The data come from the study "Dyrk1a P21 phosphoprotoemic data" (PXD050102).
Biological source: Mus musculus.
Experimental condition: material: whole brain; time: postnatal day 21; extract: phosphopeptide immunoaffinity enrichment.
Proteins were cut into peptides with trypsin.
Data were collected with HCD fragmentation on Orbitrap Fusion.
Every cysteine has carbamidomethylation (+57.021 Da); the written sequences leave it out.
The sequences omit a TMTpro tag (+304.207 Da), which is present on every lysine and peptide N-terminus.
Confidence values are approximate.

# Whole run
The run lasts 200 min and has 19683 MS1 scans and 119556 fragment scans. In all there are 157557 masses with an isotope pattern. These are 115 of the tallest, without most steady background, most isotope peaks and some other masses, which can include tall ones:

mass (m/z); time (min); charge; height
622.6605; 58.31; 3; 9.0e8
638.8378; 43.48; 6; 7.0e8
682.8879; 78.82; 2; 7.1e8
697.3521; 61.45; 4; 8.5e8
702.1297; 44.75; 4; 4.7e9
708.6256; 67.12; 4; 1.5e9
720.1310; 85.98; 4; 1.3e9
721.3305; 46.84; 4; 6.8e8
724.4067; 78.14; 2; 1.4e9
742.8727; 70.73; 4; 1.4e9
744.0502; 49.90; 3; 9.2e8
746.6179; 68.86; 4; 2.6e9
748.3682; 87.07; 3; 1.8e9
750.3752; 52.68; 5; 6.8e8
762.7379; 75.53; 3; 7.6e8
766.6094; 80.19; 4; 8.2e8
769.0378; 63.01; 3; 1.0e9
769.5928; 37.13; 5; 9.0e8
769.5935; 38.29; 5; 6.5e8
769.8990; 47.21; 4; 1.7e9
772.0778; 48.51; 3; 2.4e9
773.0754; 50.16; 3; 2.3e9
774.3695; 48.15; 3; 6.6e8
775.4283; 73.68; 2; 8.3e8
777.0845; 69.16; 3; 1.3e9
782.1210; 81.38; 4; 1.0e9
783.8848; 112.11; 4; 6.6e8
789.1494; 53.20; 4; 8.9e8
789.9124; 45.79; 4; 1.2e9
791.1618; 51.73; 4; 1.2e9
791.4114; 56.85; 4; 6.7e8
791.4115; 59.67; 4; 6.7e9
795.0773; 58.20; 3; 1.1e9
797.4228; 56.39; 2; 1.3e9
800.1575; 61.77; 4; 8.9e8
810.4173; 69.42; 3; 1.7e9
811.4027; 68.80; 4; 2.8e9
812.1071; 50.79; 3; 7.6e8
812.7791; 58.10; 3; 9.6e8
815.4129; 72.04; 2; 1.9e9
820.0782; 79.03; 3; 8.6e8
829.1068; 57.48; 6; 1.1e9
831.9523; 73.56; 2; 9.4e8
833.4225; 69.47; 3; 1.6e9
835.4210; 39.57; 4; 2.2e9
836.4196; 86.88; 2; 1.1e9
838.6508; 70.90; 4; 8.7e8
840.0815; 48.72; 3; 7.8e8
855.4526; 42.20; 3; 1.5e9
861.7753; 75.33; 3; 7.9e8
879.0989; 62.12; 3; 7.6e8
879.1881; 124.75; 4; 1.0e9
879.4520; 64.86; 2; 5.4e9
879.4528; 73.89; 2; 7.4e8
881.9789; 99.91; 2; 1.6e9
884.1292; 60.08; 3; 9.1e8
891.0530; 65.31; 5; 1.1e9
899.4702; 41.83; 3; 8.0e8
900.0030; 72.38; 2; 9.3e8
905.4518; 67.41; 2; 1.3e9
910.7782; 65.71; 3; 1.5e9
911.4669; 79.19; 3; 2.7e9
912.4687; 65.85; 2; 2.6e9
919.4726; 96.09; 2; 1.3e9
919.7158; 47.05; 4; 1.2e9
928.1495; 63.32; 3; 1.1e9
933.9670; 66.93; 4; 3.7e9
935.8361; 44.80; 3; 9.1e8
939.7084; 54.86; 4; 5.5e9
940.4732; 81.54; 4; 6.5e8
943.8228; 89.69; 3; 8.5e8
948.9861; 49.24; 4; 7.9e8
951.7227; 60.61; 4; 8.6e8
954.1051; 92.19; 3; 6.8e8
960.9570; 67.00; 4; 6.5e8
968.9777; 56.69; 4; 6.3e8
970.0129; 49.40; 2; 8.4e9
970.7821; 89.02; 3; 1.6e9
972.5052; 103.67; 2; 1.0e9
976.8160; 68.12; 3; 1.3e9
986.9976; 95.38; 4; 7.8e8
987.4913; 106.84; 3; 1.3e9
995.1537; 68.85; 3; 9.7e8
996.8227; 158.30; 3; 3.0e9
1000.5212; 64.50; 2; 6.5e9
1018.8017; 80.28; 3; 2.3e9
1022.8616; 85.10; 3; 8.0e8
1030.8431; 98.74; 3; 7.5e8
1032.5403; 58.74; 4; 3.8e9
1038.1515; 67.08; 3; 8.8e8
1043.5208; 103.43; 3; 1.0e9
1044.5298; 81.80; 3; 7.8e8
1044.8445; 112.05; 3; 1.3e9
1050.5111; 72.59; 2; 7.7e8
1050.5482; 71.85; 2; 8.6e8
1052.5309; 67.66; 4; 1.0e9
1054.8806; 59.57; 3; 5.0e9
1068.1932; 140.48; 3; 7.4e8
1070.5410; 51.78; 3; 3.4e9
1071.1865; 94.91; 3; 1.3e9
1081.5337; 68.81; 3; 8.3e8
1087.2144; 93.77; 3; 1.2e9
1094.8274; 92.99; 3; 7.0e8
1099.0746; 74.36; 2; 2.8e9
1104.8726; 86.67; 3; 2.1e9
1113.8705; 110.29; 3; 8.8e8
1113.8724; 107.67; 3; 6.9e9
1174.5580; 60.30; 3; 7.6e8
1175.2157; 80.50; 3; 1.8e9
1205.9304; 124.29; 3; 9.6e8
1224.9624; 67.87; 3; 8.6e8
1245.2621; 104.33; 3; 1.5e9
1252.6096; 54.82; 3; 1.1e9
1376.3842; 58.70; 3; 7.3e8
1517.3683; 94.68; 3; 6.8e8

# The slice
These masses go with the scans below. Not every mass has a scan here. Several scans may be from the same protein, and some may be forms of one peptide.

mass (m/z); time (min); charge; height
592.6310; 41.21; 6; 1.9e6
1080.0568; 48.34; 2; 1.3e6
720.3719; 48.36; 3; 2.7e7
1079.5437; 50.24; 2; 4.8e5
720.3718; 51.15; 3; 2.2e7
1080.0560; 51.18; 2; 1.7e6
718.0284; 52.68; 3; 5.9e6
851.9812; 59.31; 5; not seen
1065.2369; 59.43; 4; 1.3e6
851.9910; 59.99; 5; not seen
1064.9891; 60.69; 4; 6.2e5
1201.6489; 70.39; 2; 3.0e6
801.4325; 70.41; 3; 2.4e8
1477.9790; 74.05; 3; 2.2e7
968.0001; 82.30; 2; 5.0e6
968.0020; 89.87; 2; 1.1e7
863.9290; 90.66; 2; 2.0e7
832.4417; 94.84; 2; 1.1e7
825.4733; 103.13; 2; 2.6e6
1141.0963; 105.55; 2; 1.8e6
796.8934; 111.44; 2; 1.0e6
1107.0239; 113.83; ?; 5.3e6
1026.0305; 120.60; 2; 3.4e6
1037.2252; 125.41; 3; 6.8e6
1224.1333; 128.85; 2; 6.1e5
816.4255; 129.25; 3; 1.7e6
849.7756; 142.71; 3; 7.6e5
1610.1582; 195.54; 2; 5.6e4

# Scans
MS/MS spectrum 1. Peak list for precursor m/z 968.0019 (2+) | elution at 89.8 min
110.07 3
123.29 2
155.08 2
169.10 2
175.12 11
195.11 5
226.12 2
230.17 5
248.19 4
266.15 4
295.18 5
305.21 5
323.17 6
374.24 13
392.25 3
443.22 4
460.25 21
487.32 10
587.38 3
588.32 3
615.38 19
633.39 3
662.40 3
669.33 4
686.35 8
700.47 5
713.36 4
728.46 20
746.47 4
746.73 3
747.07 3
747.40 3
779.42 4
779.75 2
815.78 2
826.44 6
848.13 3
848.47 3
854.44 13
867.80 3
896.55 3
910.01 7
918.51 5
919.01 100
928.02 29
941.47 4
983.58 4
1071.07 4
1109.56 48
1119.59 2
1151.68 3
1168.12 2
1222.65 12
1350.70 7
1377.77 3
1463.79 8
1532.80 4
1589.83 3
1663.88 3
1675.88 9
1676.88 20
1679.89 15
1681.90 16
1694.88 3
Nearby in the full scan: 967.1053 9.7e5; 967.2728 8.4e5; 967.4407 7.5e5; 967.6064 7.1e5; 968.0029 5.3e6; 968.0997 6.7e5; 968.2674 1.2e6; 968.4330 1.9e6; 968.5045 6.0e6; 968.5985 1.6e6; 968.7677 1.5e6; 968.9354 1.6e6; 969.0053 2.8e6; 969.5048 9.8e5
Peak assignments: 175.12 is y(1) +R | 460.25 is y(4) +PST | 686.35 is y(6) +PE | 854.44 is y(8) +PA | 941.47 is y(9) +S | 1109.56 is y(11) +PA | 1222.65 is y(12) +L | 1350.70 is y(13) +Q | 1463.79 is y(14) +L | 713.36 is b(3) +S[Phospho]LQ | 826.44 is b(4) +L | 443.22 is y(4)-NH3 | 669.33 is y(6)-NH3 | 487.32 is b(2)-H3PO4 | 615.38 is b(3)-H3PO4 | 728.46 is b(4)-H3PO4 | 896.55 is b(6)-H3PO4 | 983.58 is b(7)-H3PO4 | 1151.68 is b(9)-H3PO4 | 1377.77 is b(11)-H3PO4 | 919.01 is parent-H3PO4++ | 169.10 is internal PA | 266.15 is internal PAP | 305.21 is tag ion
Best match: S[Phospho]LQLPASPAPEPSTR (prob. 99%)
Protein: Pleckstrin homology domain-containing family A member 6 (Plekha6, Q7TQG1)

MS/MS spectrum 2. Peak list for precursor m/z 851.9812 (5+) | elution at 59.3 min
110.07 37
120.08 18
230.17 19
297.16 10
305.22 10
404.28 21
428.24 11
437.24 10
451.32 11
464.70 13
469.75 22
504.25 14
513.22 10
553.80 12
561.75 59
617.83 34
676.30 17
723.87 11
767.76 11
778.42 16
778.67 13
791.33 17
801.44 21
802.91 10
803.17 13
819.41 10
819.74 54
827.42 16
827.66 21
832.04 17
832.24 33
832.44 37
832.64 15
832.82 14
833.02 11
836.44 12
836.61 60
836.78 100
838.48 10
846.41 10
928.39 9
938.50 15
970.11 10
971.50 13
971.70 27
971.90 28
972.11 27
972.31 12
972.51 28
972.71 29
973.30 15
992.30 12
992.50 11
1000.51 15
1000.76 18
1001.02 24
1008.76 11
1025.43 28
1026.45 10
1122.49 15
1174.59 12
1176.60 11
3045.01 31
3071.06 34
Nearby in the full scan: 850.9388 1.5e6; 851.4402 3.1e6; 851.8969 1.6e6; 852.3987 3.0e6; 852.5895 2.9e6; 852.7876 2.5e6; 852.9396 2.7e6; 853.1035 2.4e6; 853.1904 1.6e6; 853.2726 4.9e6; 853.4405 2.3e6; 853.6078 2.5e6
Peak assignments: 504.25 is y(5) | 676.30 is y(7) +GD | 791.33 is y(8) +D | 928.39 is y(9) +H | 464.70 is y(9)++ | 513.22 is y(10)++ +P | 1122.49 is y(11) +P | 561.75 is y(11)++ | 404.28 is b(1) +V | 801.44 is b(6) | 938.50 is b(7) +H | 469.75 is b(7)++ | 553.80 is b(9)++ +PA | 617.83 is b(10)++ +Q | 297.16 is internal PAQ | 110.07 is imm(H) | 120.08 is imm(F) | 305.22 is tag ion
Best match: VPGGGEHPAQPNGWQYSS[Phospho]PSRPGSTAFPPHDGDSGGQR (prob. 30%) / VPGGGEHPAQPNGWQY[Phospho]SSPSRPGSTAFPPHDGDSGGQR (prob. 25%) / VPGGGEHPAQPNGWQYSSPSRPGS[Phospho]TAFPPHDGDSGGQR (prob. 10%) / VPGGGEHPAQPNGWQYSSPS[Phospho]RPGSTAFPPHDGDSGGQR (prob. 10%)
Protein: Pleckstrin homology domain-containing family A member 6 (Plekha6, Q7TQG1), if the peptide is right

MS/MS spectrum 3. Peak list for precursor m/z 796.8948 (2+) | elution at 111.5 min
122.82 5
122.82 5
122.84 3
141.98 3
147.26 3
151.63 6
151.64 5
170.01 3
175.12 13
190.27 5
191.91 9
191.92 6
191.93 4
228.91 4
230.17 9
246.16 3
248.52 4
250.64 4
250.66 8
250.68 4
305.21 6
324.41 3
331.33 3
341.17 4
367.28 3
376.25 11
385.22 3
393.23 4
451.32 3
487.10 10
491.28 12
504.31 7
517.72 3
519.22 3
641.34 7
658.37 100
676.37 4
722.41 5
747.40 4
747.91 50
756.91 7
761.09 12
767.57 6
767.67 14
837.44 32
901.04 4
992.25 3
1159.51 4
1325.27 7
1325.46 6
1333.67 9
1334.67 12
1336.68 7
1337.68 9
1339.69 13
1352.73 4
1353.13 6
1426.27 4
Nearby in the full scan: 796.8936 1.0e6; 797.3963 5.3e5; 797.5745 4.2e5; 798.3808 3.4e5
Peak assignments: 175.12 is y(1) +R | 246.16 is y(2) +A | 393.23 is y(3) +F | 376.25 is b(1) +A | 504.31 is b(3) +GA | 722.41 is b(5) +AF | 837.44 is b(6) +D | 658.37 is y(6)-H3PO4 | 747.91 is parent-H3PO4++ | 305.21 is tag ion
Best match: AGAAFDPVS[Phospho]FAR (prob. 99%)
Protein: Synaptogyrin-3 (Syngr3, Q8R191)

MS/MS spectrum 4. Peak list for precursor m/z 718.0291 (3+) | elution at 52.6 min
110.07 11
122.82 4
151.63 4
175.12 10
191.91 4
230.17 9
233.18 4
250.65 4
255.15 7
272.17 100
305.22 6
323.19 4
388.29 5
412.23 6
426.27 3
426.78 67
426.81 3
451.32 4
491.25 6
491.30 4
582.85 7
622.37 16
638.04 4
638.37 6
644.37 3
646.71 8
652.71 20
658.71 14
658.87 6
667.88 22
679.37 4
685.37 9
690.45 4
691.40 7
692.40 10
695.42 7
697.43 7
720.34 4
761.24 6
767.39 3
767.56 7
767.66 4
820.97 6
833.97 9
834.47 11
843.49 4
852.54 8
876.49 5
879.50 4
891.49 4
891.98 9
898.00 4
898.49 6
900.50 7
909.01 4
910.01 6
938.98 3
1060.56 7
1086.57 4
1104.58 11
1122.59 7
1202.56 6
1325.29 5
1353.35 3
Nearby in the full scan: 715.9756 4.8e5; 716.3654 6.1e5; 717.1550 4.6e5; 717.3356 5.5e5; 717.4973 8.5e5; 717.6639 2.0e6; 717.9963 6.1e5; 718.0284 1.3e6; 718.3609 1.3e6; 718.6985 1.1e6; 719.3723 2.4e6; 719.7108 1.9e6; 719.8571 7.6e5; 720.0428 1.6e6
Peak assignments: 175.12 is y(1) +R | 272.17 is y(2) +P | 720.34 is y(6) | 852.54 is b(2) +KD | 426.78 is b(2)++ | 582.85 is b(5)++ +PSQ | 255.15 is y(2)-NH3 | 412.23 is y(4)-H3PO4 | 622.37 is y(6)-H3PO4 | 1202.56 is y(11)-H3PO4 | 667.88 is b(7)-H3PO4++ | 685.37 is parent-H3PO4+++ | 305.22 is tag ion
Best match: KDPSQTS[Phospho]PLGT[Phospho]PR (prob. 90%) / KDPSQT[Phospho]SPLGT[Phospho]PR (prob. 5%)
Protein: Pleckstrin homology domain-containing family A member 6 (Plekha6, Q7TQG1)

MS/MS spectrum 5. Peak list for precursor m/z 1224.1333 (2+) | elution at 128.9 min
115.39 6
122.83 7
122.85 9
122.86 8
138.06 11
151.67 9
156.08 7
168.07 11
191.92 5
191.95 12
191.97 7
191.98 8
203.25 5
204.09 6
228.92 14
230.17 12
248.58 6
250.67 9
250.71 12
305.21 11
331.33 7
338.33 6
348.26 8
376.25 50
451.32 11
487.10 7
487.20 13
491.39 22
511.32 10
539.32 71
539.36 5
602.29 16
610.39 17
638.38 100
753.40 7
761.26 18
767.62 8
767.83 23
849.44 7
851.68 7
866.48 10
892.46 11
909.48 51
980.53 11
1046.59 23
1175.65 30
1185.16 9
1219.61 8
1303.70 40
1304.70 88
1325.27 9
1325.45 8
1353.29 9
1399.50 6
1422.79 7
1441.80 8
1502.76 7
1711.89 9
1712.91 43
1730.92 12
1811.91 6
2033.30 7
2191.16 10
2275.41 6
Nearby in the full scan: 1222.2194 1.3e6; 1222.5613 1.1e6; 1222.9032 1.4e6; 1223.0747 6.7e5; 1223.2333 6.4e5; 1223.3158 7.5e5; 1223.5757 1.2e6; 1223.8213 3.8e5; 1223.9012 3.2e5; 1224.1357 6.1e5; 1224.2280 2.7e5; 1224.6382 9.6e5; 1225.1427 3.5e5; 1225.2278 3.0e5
Peak assignments: 602.29 is y(5) | 909.48 is y(8) +PPL | 1303.70 is y(12) | 376.25 is b(1) +A | 539.32 is b(2) +Y | 638.38 is b(3) +V | 892.46 is y(8)-NH3 | 1046.59 is b(7)-H3PO4 | 348.26 is a(1) | 511.32 is a(2) | 610.39 is a(3) | 305.21 is tag ion
Best match: AYVPLES[Phospho]PPTVPPLPNESR (prob. 90%)
Protein: Pleckstrin homology domain-containing family A member 6 (Plekha6, Q7TQG1)

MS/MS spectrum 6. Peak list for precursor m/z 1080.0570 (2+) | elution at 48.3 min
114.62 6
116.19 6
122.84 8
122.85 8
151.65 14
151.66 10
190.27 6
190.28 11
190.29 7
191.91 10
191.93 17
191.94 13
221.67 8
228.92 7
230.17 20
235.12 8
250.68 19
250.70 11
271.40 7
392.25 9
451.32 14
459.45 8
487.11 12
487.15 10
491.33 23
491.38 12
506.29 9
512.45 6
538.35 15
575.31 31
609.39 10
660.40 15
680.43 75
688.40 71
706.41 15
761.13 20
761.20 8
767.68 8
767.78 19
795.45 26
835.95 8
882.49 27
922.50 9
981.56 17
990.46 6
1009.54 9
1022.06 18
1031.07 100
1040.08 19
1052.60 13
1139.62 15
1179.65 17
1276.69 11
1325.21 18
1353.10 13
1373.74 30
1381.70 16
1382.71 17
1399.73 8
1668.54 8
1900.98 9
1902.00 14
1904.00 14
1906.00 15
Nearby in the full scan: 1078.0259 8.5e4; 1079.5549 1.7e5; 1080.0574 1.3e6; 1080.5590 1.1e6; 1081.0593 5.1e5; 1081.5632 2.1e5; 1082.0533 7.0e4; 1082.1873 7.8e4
Peak assignments: 451.32 is y(1) +K | 538.35 is y(2) +S | 609.39 is y(3) +A | 680.43 is y(4) +A | 795.45 is y(5) +N[Deamidated] | 882.49 is y(6) +S | 981.56 is y(7) +V | 1052.60 is y(8) +A | 392.25 is b(1) +S | 506.29 is b(2) +N | 706.41 is b(4) +SL | 575.31 is b(3)-H2O | 688.40 is b(4)-H2O | 922.50 is b(6)-H2O | 1009.54 is b(7)-H3PO4 | 1179.65 is b(9)-H3PO4 | 1381.70 is b(11)-H3PO4 | 1031.07 is parent-H3PO4++ | 235.12 is internal PH | 1382.71 is b(11)-H3PO4 13C
Best match: SNSLPHS[Phospho]AVSN[Deamidated]AASK (prob. 90%)
Protein: WD repeat-containing protein 20 (Wdr20, Q9D5R2)

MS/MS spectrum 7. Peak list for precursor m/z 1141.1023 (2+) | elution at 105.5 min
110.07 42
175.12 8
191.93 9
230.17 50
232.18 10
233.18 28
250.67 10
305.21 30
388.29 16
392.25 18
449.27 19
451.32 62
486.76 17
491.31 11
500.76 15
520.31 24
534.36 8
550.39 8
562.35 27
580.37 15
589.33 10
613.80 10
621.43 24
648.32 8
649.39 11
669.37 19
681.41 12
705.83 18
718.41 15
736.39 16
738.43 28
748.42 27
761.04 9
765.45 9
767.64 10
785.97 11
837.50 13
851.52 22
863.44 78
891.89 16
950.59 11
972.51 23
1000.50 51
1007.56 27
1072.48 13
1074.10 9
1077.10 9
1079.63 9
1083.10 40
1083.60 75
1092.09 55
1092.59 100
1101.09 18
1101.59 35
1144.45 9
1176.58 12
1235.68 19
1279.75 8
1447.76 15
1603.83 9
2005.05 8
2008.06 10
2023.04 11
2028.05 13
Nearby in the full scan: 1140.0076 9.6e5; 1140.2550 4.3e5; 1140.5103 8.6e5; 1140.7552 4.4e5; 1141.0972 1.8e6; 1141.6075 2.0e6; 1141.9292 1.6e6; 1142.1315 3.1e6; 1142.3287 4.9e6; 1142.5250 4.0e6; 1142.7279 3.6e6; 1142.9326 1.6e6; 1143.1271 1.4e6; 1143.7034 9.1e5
Peak assignments: 451.32 is y(1) +K | 580.37 is y(2) +E | 681.41 is y(3) +T | 738.43 is y(4) +G | 851.52 is y(5) +L | 950.59 is y(6) +V | 1079.63 is y(7) +E | 1279.75 is y(9) +SI | 449.27 is b(2) +GS | 562.35 is b(3) +I | 649.39 is b(4) +S | 718.41 is b(5)-H3PO4 | 534.36 is a(3) | 305.21 is tag ion
Best match: GSISS[Phospho]GESIEVLGTEK (prob. 95%)
Protein: Guanine nucleotide exchange protein SMCR8 (Smcr8, Q3UMB5)

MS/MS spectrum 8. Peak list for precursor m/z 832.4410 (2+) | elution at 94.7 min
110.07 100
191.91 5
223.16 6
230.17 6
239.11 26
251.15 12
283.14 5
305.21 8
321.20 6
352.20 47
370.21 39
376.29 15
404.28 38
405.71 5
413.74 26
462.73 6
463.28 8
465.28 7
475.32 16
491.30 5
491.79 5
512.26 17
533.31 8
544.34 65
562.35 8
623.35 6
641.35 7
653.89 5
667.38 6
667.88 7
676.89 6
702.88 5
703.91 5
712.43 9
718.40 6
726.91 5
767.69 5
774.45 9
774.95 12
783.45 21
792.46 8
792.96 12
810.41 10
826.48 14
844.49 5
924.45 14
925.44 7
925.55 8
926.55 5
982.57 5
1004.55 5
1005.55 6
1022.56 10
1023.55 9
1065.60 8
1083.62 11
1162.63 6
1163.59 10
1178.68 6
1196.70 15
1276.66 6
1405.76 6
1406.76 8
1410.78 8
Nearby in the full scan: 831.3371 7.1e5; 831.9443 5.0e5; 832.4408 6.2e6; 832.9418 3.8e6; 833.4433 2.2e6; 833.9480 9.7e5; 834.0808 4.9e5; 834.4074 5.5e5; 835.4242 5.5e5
Peak assignments: 370.21 is y(3) +HTL | 1022.56 is y(10) | 404.28 is b(1) +V | 475.32 is b(2) +A | 810.41 is b(5) +S[Phospho]PA | 924.45 is b(6) +N | 352.20 is y(3)-H2O | 465.28 is y(4)-H2O | 623.35 is y(6)-H2O | 1004.55 is y(10)-H2O | 1162.63 is y(12)-H3PO4 | 544.34 is b(3)-H3PO4 | 712.43 is b(5)-H3PO4 | 826.48 is b(6)-H3PO4 | 982.57 is b(8)-H3PO4 | 1083.62 is b(9)-H3PO4 | 1196.70 is b(10)-H3PO4 | 1276.66 is b(10)-H2O | 667.38 is b(11)-H3PO4++ | 376.29 is a(1) | 783.45 is parent-H3PO4++ | 223.16 is internal LH-CO | 239.11 is internal HT | 251.15 is internal LH | 283.14 is internal PAN | 110.07 is imm(H) | 305.21 is tag ion | 667.88 is b(11)-H3PO4++ 13C | 1005.55 is y(10)-H2O 13C
Best match: VAS[Phospho]PANVGTLHTL (prob. 99%)
Protein: Guanine nucleotide exchange protein SMCR8 (Smcr8, Q3UMB5)

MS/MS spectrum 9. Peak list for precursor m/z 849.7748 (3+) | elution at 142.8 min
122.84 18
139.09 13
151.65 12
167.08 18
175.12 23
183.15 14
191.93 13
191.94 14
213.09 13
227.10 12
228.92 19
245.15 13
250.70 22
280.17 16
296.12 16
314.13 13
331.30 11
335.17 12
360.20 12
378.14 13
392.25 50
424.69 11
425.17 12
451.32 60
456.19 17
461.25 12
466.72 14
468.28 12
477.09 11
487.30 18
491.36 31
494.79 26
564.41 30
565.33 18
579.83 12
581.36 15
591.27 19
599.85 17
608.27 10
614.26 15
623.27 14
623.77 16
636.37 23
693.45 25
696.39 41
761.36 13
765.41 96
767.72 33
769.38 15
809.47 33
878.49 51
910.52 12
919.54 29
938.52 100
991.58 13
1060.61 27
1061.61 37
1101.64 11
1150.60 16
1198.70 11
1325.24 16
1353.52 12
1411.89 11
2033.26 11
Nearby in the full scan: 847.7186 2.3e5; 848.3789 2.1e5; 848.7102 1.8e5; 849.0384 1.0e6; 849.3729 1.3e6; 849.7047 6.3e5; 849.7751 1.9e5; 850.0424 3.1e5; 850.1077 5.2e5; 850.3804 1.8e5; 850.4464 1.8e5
Peak assignments: 451.32 is y(1) +K | 564.41 is y(2) +L | 693.45 is y(3) +E | 919.54 is y(5) +PE | 468.28 is b(1) +Y | 581.36 is b(2) +I | 696.39 is b(3) +D | 809.47 is b(4) +L | 938.52 is b(5) +E | 1150.60 is b(7) +PD | 494.79 is y(6)-H3PO4++ | 1101.64 is y(7)-H3PO4 | 1198.70 is y(8)-H3PO4 | 599.85 is y(8)-H3PO4++ | 910.52 is a(5) | 296.12 is internal PDT-H2O | 314.13 is internal PDT | 378.14 is internal PLS[Phospho]
Best match: YIDLEPDTPLS[Phospho]PEELK (prob. 99%)
Protein: Pleckstrin homology domain-containing family A member 6 (Plekha6, Q7TQG1)

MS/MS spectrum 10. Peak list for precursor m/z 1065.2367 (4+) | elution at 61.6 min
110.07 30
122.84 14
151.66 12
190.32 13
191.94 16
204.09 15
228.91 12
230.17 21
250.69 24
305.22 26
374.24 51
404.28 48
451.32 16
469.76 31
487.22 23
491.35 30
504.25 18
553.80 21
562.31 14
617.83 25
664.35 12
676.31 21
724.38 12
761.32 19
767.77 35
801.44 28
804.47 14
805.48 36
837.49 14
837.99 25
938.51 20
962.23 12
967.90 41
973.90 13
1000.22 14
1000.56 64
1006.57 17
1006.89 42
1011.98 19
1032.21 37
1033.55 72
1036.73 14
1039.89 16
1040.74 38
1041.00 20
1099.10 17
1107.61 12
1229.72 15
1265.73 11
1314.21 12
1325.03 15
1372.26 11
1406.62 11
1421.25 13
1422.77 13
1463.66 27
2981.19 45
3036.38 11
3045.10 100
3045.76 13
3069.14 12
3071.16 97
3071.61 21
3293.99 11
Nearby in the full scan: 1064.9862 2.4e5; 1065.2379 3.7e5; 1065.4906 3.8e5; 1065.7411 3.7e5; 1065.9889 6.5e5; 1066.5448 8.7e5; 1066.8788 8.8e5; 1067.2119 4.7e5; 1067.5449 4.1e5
Peak assignments: 504.25 is y(5) | 676.31 is y(7) +GD | 1011.98 is y(20)++ | 404.28 is b(1) +V | 801.44 is b(6) | 938.51 is b(7) +H | 469.76 is b(7)++ | 553.80 is b(9)++ +PA | 617.83 is b(10)++ +Q | 110.07 is imm(H) | 305.22 is tag ion
Best match: VPGGGEHPAQPN[Deamidated]GWQY[Phospho]SSPSRPGSTAFPPHDGDSGGQR selected as M+1 (prob. 35%) / VPGGGEHPAQPNGWQY[Phospho]SSPSRPGSTAFPPHDGDSGGQR selected as M+2 (prob. 15%) / VPGGGEHPAQPNGWQYSS[Phospho]PSRPGSTAFPPHDGDSGGQR selected as M+2 (prob. 5%)
Protein: Pleckstrin homology domain-containing family A member 6 (Plekha6, Q7TQG1), if the peptide is right

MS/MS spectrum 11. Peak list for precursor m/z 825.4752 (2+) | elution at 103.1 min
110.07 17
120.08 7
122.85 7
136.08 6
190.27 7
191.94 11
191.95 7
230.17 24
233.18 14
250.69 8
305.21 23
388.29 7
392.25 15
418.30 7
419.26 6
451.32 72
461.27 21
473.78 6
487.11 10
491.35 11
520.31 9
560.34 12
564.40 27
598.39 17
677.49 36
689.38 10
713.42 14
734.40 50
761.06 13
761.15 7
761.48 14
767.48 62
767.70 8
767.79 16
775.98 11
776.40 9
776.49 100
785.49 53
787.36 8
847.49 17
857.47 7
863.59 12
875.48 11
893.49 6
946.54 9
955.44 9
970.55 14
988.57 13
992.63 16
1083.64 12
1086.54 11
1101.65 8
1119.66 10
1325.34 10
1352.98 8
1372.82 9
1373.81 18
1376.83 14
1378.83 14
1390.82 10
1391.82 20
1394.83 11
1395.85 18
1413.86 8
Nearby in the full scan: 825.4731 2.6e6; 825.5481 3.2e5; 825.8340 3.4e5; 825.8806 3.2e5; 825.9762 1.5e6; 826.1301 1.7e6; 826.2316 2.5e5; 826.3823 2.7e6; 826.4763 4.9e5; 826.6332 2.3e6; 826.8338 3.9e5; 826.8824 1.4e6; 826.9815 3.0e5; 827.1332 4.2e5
Peak assignments: 451.32 is y(1) +K | 564.40 is y(2) +I | 677.49 is y(3) +L | 863.59 is y(5) +SV | 992.63 is y(6) +E | 392.25 is b(1) +S | 787.36 is b(4) +S[Phospho]VE | 1086.54 is b(7) +SVL | 461.27 is b(2)-H3PO4 | 560.34 is b(3)-H3PO4 | 689.38 is b(4)-H3PO4 | 875.48 is b(6)-H3PO4 | 955.44 is b(6)-H2O | 988.57 is b(7)-H3PO4 | 1101.65 is b(8)-H3PO4 | 776.49 is parent-H3PO4++ | 305.21 is tag ion
Best match: SS[Phospho]VESVLIK (prob. 98%)
Protein: Guanine nucleotide exchange protein SMCR8 (Smcr8, Q3UMB5)

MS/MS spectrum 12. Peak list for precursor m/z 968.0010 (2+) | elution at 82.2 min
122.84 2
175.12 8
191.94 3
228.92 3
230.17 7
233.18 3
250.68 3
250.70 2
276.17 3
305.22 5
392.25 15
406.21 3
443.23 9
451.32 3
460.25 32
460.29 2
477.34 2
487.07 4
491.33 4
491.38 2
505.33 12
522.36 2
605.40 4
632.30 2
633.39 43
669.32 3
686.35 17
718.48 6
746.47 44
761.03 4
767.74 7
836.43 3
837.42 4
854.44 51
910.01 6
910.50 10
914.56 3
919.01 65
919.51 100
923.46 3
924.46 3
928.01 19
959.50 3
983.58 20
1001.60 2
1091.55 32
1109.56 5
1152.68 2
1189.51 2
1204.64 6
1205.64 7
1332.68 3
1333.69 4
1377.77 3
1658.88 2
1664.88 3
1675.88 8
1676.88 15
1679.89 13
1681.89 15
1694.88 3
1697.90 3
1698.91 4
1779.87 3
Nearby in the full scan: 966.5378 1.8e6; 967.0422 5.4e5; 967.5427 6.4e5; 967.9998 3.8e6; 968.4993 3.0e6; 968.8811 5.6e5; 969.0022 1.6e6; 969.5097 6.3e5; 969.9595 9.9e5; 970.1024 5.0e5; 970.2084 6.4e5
Same precursor as scan 1, but 8 min earlier. A modification may sit on another residue here, which would move the fragments between the two sites. Shared peaks include that scan's y(1), y(4), y(6) and y(8).
Peak assignments: 175.12 is y(1) +R | 276.17 is y(2) +T | 460.25 is y(4) +PS | 686.35 is y(6) +PE | 854.44 is y(8) +PA | 1189.51 is y(11) +PAS[Phospho] | 392.25 is b(1) +S | 505.33 is b(2) +L | 633.39 is b(3) +Q | 746.47 is b(4) +L | 914.56 is b(6) +PA | 443.23 is y(4)-NH3 | 669.32 is y(6)-NH3 | 836.43 is y(8)-H2O | 837.42 is y(8)-NH3 | 923.46 is y(9)-H3PO4 | 1091.55 is y(11)-H3PO4 | 1204.64 is y(12)-H3PO4 | 1332.68 is y(13)-H3PO4 | 983.58 is b(7)-H3PO4 | 1377.77 is b(11)-H3PO4 | 477.34 is a(2) | 605.40 is a(3) | 718.48 is a(4) | 919.01 is parent-H3PO4++ | 305.22 is tag ion | 919.51 is parent-H3PO4++ 13C | 924.46 is y(9)-H3PO4 13C | 1205.64 is y(12)-H3PO4 13C | 1333.69 is y(13)-H3PO4 13C
Best match: SLQLPAS[Phospho]PAPEPSTR (prob. 99%)
Protein: Pleckstrin homology domain-containing family A member 6 (Plekha6, Q7TQG1)

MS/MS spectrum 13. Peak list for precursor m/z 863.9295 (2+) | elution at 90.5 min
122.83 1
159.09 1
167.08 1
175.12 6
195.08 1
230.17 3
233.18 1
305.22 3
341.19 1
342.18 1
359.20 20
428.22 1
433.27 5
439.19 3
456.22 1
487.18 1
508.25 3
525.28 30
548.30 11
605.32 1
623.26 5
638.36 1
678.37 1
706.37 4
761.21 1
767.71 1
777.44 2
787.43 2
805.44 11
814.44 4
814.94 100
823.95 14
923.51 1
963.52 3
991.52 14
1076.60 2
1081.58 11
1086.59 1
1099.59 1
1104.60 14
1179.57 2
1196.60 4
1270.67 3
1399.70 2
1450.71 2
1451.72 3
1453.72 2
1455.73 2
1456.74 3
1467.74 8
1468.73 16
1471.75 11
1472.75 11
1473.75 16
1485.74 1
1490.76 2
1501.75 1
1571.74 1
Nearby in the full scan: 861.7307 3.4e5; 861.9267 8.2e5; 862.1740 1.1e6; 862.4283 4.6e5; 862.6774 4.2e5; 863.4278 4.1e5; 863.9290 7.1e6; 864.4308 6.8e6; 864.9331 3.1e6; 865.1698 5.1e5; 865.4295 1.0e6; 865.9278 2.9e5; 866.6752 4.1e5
Peak assignments: 175.12 is y(1) +R | 359.20 is y(3) +PS | 623.26 is y(5) +PS[Phospho] | 433.27 is b(1) +Q | 548.30 is b(2) +D | 605.32 is b(3) +G | 706.37 is b(4) +T | 805.44 is b(5) +V | 991.52 is b(6) +W | 1104.60 is b(7) +I | 341.19 is y(3)-H2O | 342.18 is y(3)-NH3 | 428.22 is y(4)-H3PO4 | 525.28 is y(5)-H3PO4 | 638.36 is y(6)-H3PO4 | 923.51 is y(8)-H3PO4 | 1081.58 is y(10)-H3PO4 | 1196.60 is y(11)-H3PO4 | 787.43 is b(5)-H2O | 1086.59 is b(7)-H2O | 1270.67 is b(9)-H3PO4 | 678.37 is a(4) | 777.44 is a(5) | 963.52 is a(6) | 1076.60 is a(7) | 814.94 is parent-H3PO4++ | 159.09 is imm(W) | 305.22 is tag ion
Best match: QDGTVWIPS[Phospho]PSR (prob. 99%)
Protein: Pleckstrin homology domain-containing family A member 6 (Plekha6, Q7TQG1)

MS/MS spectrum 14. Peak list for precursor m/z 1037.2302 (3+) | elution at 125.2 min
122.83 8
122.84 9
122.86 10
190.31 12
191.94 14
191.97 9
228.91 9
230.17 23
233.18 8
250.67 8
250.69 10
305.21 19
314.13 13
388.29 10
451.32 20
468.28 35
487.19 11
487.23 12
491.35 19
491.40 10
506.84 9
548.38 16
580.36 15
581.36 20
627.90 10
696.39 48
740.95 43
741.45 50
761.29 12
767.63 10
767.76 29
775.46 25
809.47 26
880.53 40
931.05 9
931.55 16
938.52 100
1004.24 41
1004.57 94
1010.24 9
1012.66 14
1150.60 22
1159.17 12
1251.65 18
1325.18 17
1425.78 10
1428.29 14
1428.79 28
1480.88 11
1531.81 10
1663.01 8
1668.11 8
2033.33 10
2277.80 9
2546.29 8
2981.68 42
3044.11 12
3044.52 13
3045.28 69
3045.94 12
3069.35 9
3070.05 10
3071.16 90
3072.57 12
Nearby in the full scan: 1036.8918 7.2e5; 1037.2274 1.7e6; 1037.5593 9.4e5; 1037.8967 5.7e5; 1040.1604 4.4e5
Peak assignments: 451.32 is y(1) +K | 580.36 is y(2) +E | 1012.66 is y(3) +K | 506.84 is y(3)++ | 627.90 is y(5)++ +EL | 1480.88 is y(7) +PE | 740.95 is y(7)++ | 468.28 is b(1) +Y | 581.36 is b(2) +I | 696.39 is b(3) +D | 809.47 is b(4) +L | 938.52 is b(5) +E | 1150.60 is b(7) +PD | 1251.65 is b(8) +T | 775.46 is y(8)-H3PO4++ | 1663.01 is y(9)-H3PO4 | 880.53 is y(10)-H3PO4++ | 931.05 is y(11)-H3PO4++ | 1004.24 is parent-H3PO4+++ | 314.13 is internal PDT | 305.21 is tag ion | 741.45 is y(7)++ 13C | 931.55 is y(11)-H3PO4++ 13C | 1004.57 is parent-H3PO4+++ 13C
Best match: YIDLEPDTPLS[Phospho]PEELKEK selected as M+1 (prob. 99%)
Protein: Pleckstrin homology domain-containing family A member 6 (Plekha6, Q7TQG1)

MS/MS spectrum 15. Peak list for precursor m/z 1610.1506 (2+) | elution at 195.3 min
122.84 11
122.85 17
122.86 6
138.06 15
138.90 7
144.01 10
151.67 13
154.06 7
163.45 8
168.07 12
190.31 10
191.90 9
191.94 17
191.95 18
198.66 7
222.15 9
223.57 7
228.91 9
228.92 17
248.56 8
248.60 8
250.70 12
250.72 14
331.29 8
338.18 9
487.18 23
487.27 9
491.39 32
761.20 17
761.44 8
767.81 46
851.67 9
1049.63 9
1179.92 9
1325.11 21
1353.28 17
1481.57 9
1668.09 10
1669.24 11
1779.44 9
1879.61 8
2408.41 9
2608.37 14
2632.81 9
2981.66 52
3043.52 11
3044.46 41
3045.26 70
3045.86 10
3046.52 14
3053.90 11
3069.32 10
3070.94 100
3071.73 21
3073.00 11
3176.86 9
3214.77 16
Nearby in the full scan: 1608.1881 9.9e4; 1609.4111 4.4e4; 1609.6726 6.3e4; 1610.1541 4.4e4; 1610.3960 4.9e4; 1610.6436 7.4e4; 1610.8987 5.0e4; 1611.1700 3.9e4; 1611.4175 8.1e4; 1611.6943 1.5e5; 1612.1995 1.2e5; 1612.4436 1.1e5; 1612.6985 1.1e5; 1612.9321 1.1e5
Peak assignments: none made
Best match: no confident match

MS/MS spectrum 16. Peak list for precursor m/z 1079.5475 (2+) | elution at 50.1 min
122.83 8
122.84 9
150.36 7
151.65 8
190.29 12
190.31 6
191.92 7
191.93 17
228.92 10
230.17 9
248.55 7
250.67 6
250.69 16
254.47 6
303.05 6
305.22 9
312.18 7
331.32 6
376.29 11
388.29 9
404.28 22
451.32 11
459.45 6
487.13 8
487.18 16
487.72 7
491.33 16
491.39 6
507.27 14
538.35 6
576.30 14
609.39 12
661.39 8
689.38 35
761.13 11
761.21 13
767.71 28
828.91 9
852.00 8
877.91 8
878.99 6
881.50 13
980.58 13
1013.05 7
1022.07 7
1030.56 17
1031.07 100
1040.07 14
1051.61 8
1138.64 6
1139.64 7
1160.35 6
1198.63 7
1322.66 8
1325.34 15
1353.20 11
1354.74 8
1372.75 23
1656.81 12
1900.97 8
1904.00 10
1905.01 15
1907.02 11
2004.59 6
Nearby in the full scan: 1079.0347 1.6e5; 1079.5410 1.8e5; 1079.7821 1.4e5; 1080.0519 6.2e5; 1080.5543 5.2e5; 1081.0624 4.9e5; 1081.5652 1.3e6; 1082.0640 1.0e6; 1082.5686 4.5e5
Compared with scan 6, the neutral mass is about 1.02 Da lighter. Recurring here: scan 6's y(1), y(2) and y(3).
Peak assignments: 451.32 is y(1) +K | 538.35 is y(2) +S | 609.39 is y(3) +A | 881.50 is y(6) +SNA | 980.58 is y(7) +V | 1051.61 is y(8) +A | 1138.64 is y(9) +S | 1372.75 is y(11) +PH | 1354.74 is y(11)-H2O | 305.22 is tag ion | 1139.64 is y(9) 13C
Best match: S[Phospho]NSLPHSAVSNAASK (prob. 55%) / SNS[Phospho]LPHSAVSNAASK (prob. 35%)
Protein: WD repeat-containing protein 20 (Wdr20, Q9D5R2)

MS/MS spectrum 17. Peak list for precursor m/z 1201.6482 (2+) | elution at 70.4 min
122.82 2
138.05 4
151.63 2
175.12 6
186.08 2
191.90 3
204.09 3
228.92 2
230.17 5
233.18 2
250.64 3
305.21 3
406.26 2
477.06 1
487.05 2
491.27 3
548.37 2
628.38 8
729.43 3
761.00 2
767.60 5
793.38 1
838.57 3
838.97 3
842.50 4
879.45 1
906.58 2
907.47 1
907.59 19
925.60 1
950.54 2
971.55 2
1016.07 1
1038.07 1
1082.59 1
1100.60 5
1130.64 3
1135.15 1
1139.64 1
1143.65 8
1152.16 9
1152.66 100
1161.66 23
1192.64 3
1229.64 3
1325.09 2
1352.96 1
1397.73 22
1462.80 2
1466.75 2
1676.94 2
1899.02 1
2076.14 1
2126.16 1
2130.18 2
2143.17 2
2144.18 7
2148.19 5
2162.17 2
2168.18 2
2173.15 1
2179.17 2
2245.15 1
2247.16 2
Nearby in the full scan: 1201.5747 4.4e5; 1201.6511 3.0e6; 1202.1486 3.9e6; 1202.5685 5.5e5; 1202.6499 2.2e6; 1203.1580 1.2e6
Peak assignments: 175.12 is y(1) +R | 628.38 is y(6) | 729.43 is y(7) +T | 842.50 is y(8) +L | 971.55 is y(9) +E | 1100.60 is y(10) +E | 1229.64 is y(11) +E | 1397.73 is y(13) +PA | 406.26 is b(1) +T | 838.57 is b(2) +K | 1082.59 is y(10)-H2O | 1466.75 is y(14)-H3PO4 | 907.59 is b(3)-H3PO4 | 1462.80 is b(8)-H3PO4 | 1676.94 is b(10)-H3PO4 | 838.97 is b(10)-H3PO4++ | 879.45 is b(10)-NH3++ | 1016.07 is b(14)-H3PO4++ | 2130.18 is b(15)-H3PO4 | 1152.66 is parent-H3PO4++ | 1192.64 is parent-H2O++ | 305.21 is tag ion
Best match: TKS[Phospho]PAEEELTPSAVVR (prob. 99%)
Protein: Pleckstrin homology domain-containing family A member 6 (Plekha6, Q7TQG1)

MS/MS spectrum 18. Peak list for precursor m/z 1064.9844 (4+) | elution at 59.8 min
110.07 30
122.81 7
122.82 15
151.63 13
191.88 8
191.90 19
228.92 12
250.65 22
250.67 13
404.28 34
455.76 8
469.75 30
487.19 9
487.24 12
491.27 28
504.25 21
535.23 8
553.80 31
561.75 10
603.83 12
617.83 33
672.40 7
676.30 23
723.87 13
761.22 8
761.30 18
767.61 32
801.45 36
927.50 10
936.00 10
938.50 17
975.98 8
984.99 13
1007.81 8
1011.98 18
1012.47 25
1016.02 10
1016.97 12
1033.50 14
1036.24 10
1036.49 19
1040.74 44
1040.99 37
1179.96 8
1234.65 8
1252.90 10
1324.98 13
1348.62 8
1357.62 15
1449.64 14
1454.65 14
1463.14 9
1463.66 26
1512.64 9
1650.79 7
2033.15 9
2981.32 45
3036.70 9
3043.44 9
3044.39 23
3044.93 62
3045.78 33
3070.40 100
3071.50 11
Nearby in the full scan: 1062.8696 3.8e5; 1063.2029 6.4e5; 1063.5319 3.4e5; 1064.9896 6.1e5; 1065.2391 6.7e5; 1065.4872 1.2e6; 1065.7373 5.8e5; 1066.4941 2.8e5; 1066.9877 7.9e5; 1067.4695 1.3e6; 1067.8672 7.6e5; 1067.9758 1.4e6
Peak assignments: 504.25 is y(5) | 676.30 is y(7) +GD | 561.75 is y(11)++ | 1011.98 is y(20)++ | 404.28 is b(1) +V | 672.40 is b(5) | 801.45 is b(6) +E | 938.50 is b(7) +H | 469.75 is b(7)++ | 553.80 is b(9)++ +PA | 1234.65 is b(10) +Q | 617.83 is b(10)++ | 535.23 is internal GWQY | 110.07 is imm(H) | 1012.47 is y(20)++ 13C
Best match: VPGGGEHPAQPNGWQYSS[Phospho]PSRPGSTAFPPHDGDSGGQR selected as M+1 (prob. 35%) / VPGGGEHPAQPN[Deamidated]GWQYSSPSRPGST[Phospho]AFPPHDGDSGGQR (prob. 25%) / VPGGGEHPAQPNGWQY[Phospho]SSPSRPGSTAFPPHDGDSGGQR selected as M+1 (prob. 25%)
Protein: Pleckstrin homology domain-containing family A member 6 (Plekha6, Q7TQG1), if the peptide is right

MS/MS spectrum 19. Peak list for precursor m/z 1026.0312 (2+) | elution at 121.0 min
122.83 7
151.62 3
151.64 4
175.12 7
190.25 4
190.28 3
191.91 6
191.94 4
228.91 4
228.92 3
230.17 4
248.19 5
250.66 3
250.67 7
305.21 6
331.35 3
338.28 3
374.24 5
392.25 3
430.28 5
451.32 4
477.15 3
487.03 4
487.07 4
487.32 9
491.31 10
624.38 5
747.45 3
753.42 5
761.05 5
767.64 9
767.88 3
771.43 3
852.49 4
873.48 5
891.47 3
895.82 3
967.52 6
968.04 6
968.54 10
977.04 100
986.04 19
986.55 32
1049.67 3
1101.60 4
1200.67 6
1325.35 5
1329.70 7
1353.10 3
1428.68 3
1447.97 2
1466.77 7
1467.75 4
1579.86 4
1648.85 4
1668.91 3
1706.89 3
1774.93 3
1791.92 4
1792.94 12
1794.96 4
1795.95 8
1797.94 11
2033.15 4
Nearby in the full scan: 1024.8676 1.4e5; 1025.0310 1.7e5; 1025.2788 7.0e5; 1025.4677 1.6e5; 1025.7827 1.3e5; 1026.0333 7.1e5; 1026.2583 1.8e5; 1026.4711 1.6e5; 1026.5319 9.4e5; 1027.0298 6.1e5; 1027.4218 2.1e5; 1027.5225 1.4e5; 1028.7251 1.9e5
Peak assignments: 175.12 is y(1) +R | 430.28 is y(4) +AAL | 873.48 is y(8) | 986.55 is y(9) +I | 1101.60 is y(10) +D | 1200.67 is y(11) +V | 1329.70 is y(12) +E | 1466.77 is y(13) +H | 1579.86 is y(14) +I | 487.32 is b(2)-H3PO4 | 624.38 is b(3)-H3PO4 | 753.42 is b(4)-H3PO4 | 852.49 is b(5)-H3PO4 | 967.52 is b(6)-H3PO4 | 977.04 is parent-H3PO4++ | 305.21 is tag ion
Best match: S[Phospho]IHEVDISNLEAALR (prob. 99%)
Protein: Pleckstrin homology domain-containing family A member 6 (Plekha6, Q7TQG1)

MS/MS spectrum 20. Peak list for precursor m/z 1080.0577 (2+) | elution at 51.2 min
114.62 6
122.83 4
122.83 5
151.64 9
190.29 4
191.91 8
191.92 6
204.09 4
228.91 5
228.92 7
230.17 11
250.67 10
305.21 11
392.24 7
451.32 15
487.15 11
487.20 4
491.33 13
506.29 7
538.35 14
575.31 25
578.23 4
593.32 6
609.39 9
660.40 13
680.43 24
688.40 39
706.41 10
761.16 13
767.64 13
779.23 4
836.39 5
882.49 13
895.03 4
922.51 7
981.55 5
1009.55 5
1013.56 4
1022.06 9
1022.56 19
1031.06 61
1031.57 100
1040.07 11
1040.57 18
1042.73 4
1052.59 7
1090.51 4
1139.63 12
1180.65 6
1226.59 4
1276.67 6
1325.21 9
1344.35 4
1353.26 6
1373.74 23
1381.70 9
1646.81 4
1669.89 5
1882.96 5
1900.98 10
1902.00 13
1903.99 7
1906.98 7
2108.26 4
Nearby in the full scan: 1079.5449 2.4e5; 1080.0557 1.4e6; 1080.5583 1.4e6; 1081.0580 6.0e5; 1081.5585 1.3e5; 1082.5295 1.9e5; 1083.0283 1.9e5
The same precursor as scan 6, but 3 min later. The peaks in common include that scan's b(4), y(1), y(2), y(3), y(4), y(6), y(7) and y(8).
Peak assignments: 451.32 is y(1) +K | 538.35 is y(2) +S | 609.39 is y(3) +A | 680.43 is y(4) +A | 882.49 is y(6) +SN[Deamidated] | 981.55 is y(7) +V | 1052.59 is y(8) +A | 392.24 is b(1) +S | 506.29 is b(2) +N | 593.32 is b(3) +S | 706.41 is b(4) +L | 1669.89 is y(14)-H3PO4 | 575.31 is b(3)-H2O | 688.40 is b(4)-H2O | 922.51 is b(6)-H2O | 1009.55 is b(7)-H3PO4 | 1381.70 is b(11)-H3PO4 | 1031.06 is parent-H3PO4++ | 305.21 is tag ion | 1031.57 is parent-H3PO4++ 13C
Best match: SNSLPHS[Phospho]AVSN[Deamidated]AASK (prob. 90%)
Protein: WD repeat-containing protein 20 (Wdr20, Q9D5R2)

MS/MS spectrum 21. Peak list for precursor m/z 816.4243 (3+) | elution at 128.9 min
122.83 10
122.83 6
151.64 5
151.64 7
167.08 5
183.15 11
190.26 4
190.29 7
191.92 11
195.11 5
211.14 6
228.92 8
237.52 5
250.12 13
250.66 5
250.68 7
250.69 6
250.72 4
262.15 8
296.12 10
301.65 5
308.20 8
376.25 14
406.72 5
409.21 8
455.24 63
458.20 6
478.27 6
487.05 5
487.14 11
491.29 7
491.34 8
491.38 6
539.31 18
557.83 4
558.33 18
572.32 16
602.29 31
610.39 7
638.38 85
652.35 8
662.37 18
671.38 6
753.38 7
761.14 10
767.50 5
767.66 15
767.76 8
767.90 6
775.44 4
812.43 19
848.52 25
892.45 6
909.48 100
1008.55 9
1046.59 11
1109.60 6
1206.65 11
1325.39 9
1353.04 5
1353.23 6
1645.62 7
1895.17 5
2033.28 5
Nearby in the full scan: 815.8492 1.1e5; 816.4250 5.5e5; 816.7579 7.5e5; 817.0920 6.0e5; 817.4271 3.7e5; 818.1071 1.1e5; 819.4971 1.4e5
The same neutral mass as scan 5, at another charge and at about the same time. The peaks in common include scan 5's b(1), b(2), b(3), y(5) and y(8).
Peak assignments: 262.15 is y(2) +SR | 602.29 is y(5) +PNE | 301.65 is y(5)++ | 812.43 is y(7) +PL | 406.72 is y(7)++ | 909.48 is y(8) +P | 455.24 is y(8)++ | 1008.55 is y(9) +V | 1109.60 is y(10) +T | 1206.65 is y(11) +P | 652.35 is y(12)++ +P | 376.25 is b(1) +A | 539.31 is b(2) +Y | 638.38 is b(3) +V | 848.52 is b(5) +PL | 892.45 is y(8)-NH3 | 1046.59 is b(7)-H3PO4 | 610.39 is a(3) | 183.15 is internal PL-CO | 195.11 is internal PP | 211.14 is internal PL | 308.20 is internal PPL
Best match: AYVPLES[Phospho]PPTVPPLPNESR (prob. 99%)
Protein: Pleckstrin homology domain-containing family A member 6 (Plekha6, Q7TQG1)

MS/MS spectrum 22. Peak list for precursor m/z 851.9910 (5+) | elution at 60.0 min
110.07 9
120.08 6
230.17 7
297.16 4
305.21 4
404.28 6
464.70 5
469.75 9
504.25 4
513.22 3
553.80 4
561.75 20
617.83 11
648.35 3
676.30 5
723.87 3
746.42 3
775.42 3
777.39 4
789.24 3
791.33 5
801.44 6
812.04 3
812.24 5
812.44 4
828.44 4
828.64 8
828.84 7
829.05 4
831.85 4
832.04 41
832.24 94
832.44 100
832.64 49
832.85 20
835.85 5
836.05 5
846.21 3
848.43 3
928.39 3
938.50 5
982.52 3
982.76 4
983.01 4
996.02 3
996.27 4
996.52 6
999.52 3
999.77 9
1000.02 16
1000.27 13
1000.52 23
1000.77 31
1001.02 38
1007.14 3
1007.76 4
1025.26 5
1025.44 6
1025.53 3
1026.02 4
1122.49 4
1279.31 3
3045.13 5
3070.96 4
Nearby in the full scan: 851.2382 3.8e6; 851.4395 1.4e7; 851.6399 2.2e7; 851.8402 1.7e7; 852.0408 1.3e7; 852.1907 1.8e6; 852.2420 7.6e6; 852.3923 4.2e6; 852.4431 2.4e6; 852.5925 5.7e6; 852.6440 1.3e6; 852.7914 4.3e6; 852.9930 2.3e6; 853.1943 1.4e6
Peak assignments: 504.25 is y(5) | 676.30 is y(7) +GD | 791.33 is y(8) +D | 928.39 is y(9) +H | 464.70 is y(9)++ | 1025.44 is y(10) +P | 513.22 is y(10)++ | 1122.49 is y(11) +P | 561.75 is y(11)++ | 404.28 is b(1) +V | 801.44 is b(6) | 938.50 is b(7) +H | 469.75 is b(7)++ | 553.80 is b(9)++ +PA | 617.83 is b(10)++ +Q | 110.07 is imm(H) | 120.08 is imm(F) | 305.21 is tag ion
Best match: VPGGGEHPAQPNGWQYSS[Phospho]PSRPGSTAFPPHDGDSGGQR (prob. 35%) / VPGGGEHPAQPNGWQY[Phospho]SSPSRPGSTAFPPHDGDSGGQR (prob. 15%) / VPGGGEHPAQPNGWQYSSPSRPGS[Phospho]TAFPPHDGDSGGQR (prob. 10%) / VPGGGEHPAQPNGWQYSSPS[Phospho]RPGSTAFPPHDGDSGGQR (prob. 10%)
Protein: Pleckstrin homology domain-containing family A member 6 (Plekha6, Q7TQG1), if the peptide is right

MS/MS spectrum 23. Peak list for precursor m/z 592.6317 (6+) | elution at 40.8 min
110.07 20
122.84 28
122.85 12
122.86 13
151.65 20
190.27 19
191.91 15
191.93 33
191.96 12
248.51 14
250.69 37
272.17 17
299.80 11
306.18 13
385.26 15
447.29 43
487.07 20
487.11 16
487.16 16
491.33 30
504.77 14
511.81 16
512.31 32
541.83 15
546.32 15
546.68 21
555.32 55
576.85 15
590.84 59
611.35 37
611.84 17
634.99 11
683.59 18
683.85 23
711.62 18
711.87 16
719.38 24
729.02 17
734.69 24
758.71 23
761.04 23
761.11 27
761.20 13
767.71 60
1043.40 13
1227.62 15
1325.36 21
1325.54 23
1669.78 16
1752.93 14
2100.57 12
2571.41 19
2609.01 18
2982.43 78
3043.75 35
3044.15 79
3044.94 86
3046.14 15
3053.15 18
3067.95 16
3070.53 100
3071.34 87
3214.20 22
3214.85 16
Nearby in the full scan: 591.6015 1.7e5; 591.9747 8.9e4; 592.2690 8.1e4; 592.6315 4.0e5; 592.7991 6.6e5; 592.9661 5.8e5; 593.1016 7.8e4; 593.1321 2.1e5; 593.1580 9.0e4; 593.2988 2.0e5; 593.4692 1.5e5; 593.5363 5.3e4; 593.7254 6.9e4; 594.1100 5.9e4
Peak assignments: 272.17 is y(2) +PR | 385.26 is y(3) +L | 611.35 is y(5) +PE | 306.18 is y(5)++ | 447.29 is b(2) +AA | 511.81 is b(8)++ | 555.32 is b(9)++ +S | 590.84 is b(10)++ +A | 719.38 is y(13)-H3PO4++ | 546.32 is b(9)-H2O++ | 110.07 is imm(H)
Best match: AAAPRPPGSAASGRPHDDTDS[Phospho]NRASLPELPR (prob. 30%) / AAAPRPPGSAASGRPHDDTDSNRAS[Phospho]LPELPR (prob. 30%) / AAAPRPPGSAASGRPHDDT[Phospho]DSNRASLPELPR (prob. 20%) / AAAPRPPGSAAS[Phospho]GRPHDDTDSNRASLPELPR (prob. 10%)
Protein: WAS/WASL-interacting protein family member 2 (Wipf2, Q6PEV3)

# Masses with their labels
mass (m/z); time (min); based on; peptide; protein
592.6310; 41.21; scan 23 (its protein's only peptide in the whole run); AAAPRPPGSAASGRPHDDTDS[Phospho]NRASLPELPR (site uncertain); Wipf2 (rests on one peptide)
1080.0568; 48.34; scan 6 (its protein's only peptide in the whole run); SNSLPHS[Phospho]AVSN[Deamidated]AASK; Wdr20 (rests on one peptide)
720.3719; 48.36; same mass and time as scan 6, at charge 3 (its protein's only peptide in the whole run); SNSLPHS[Phospho]AVSN[Deamidated]AASK; Wdr20 (rests on one peptide)
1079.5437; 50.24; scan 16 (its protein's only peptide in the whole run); S[Phospho]NSLPHSAVSNAASK (site uncertain); Wdr20 (rests on one peptide)
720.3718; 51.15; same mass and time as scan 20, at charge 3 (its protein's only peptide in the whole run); SNSLPHS[Phospho]AVSN[Deamidated]AASK; Wdr20 (rests on one peptide)
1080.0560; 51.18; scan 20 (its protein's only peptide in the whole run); SNSLPHS[Phospho]AVSN[Deamidated]AASK; Wdr20 (rests on one peptide)
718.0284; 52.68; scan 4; KDPSQTS[Phospho]PLGT[Phospho]PR (site uncertain); Plekha6
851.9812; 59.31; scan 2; VPGGGEHPAQPNGWQYSS[Phospho]PSRPGSTAFPPHDGDSGGQR (only a guess); Plekha6, if the peptide is right
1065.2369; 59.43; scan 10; VPGGGEHPAQPN[Deamidated]GWQY[Phospho]SSPSRPGSTAFPPHDGDSGGQR selected as M+1 (only a guess); Plekha6, if the peptide is right
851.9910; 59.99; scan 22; VPGGGEHPAQPNGWQYSS[Phospho]PSRPGSTAFPPHDGDSGGQR (only a guess); Plekha6, if the peptide is right
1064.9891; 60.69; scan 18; VPGGGEHPAQPNGWQYSS[Phospho]PSRPGSTAFPPHDGDSGGQR selected as M+1 (only a guess); Plekha6, if the peptide is right
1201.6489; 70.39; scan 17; TKS[Phospho]PAEEELTPSAVVR; Plekha6
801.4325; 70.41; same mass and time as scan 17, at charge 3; TKS[Phospho]PAEEELTPSAVVR; Plekha6
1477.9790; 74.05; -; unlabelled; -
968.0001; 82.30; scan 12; SLQLPAS[Phospho]PAPEPSTR; Plekha6
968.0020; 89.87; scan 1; S[Phospho]LQLPASPAPEPSTR; Plekha6
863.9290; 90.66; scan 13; QDGTVWIPS[Phospho]PSR; Plekha6
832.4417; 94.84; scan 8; VAS[Phospho]PANVGTLHTL; Smcr8
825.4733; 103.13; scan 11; SS[Phospho]VESVLIK; Smcr8
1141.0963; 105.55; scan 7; GSISS[Phospho]GESIEVLGTEK; Smcr8
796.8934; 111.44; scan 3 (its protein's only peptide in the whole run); AGAAFDPVS[Phospho]FAR; Syngr3 (rests on one peptide)
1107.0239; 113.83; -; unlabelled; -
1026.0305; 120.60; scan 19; S[Phospho]IHEVDISNLEAALR; Plekha6
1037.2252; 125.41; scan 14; YIDLEPDTPLS[Phospho]PEELKEK selected as M+1; Plekha6
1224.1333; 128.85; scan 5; AYVPLES[Phospho]PPTVPPLPNESR; Plekha6
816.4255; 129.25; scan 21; AYVPLES[Phospho]PPTVPPLPNESR; Plekha6
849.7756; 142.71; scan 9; YIDLEPDTPLS[Phospho]PEELK; Plekha6
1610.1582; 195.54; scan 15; unlabelled; -

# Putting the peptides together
- Scans 1, 4, 5, 9, 12, 13, 14, 17, 19 and 21: 8 peptides of Pleckstrin homology domain-containing family A member 6 (Plekha6, Q7TQG1). These scans cover residues 418-429, 810-828, 858-870, 899-914, 967-981, 992-1006 and 1055-1072 of its 1173 residues. Scans 2, 10, 18 and 22 may belong here too.
- Scans 7, 8 and 11: 3 peptides of Guanine nucleotide exchange protein SMCR8 (Smcr8, Q3UMB5). These scans cover residues 419-427, 463-478 and 786-798 of its 935 residues.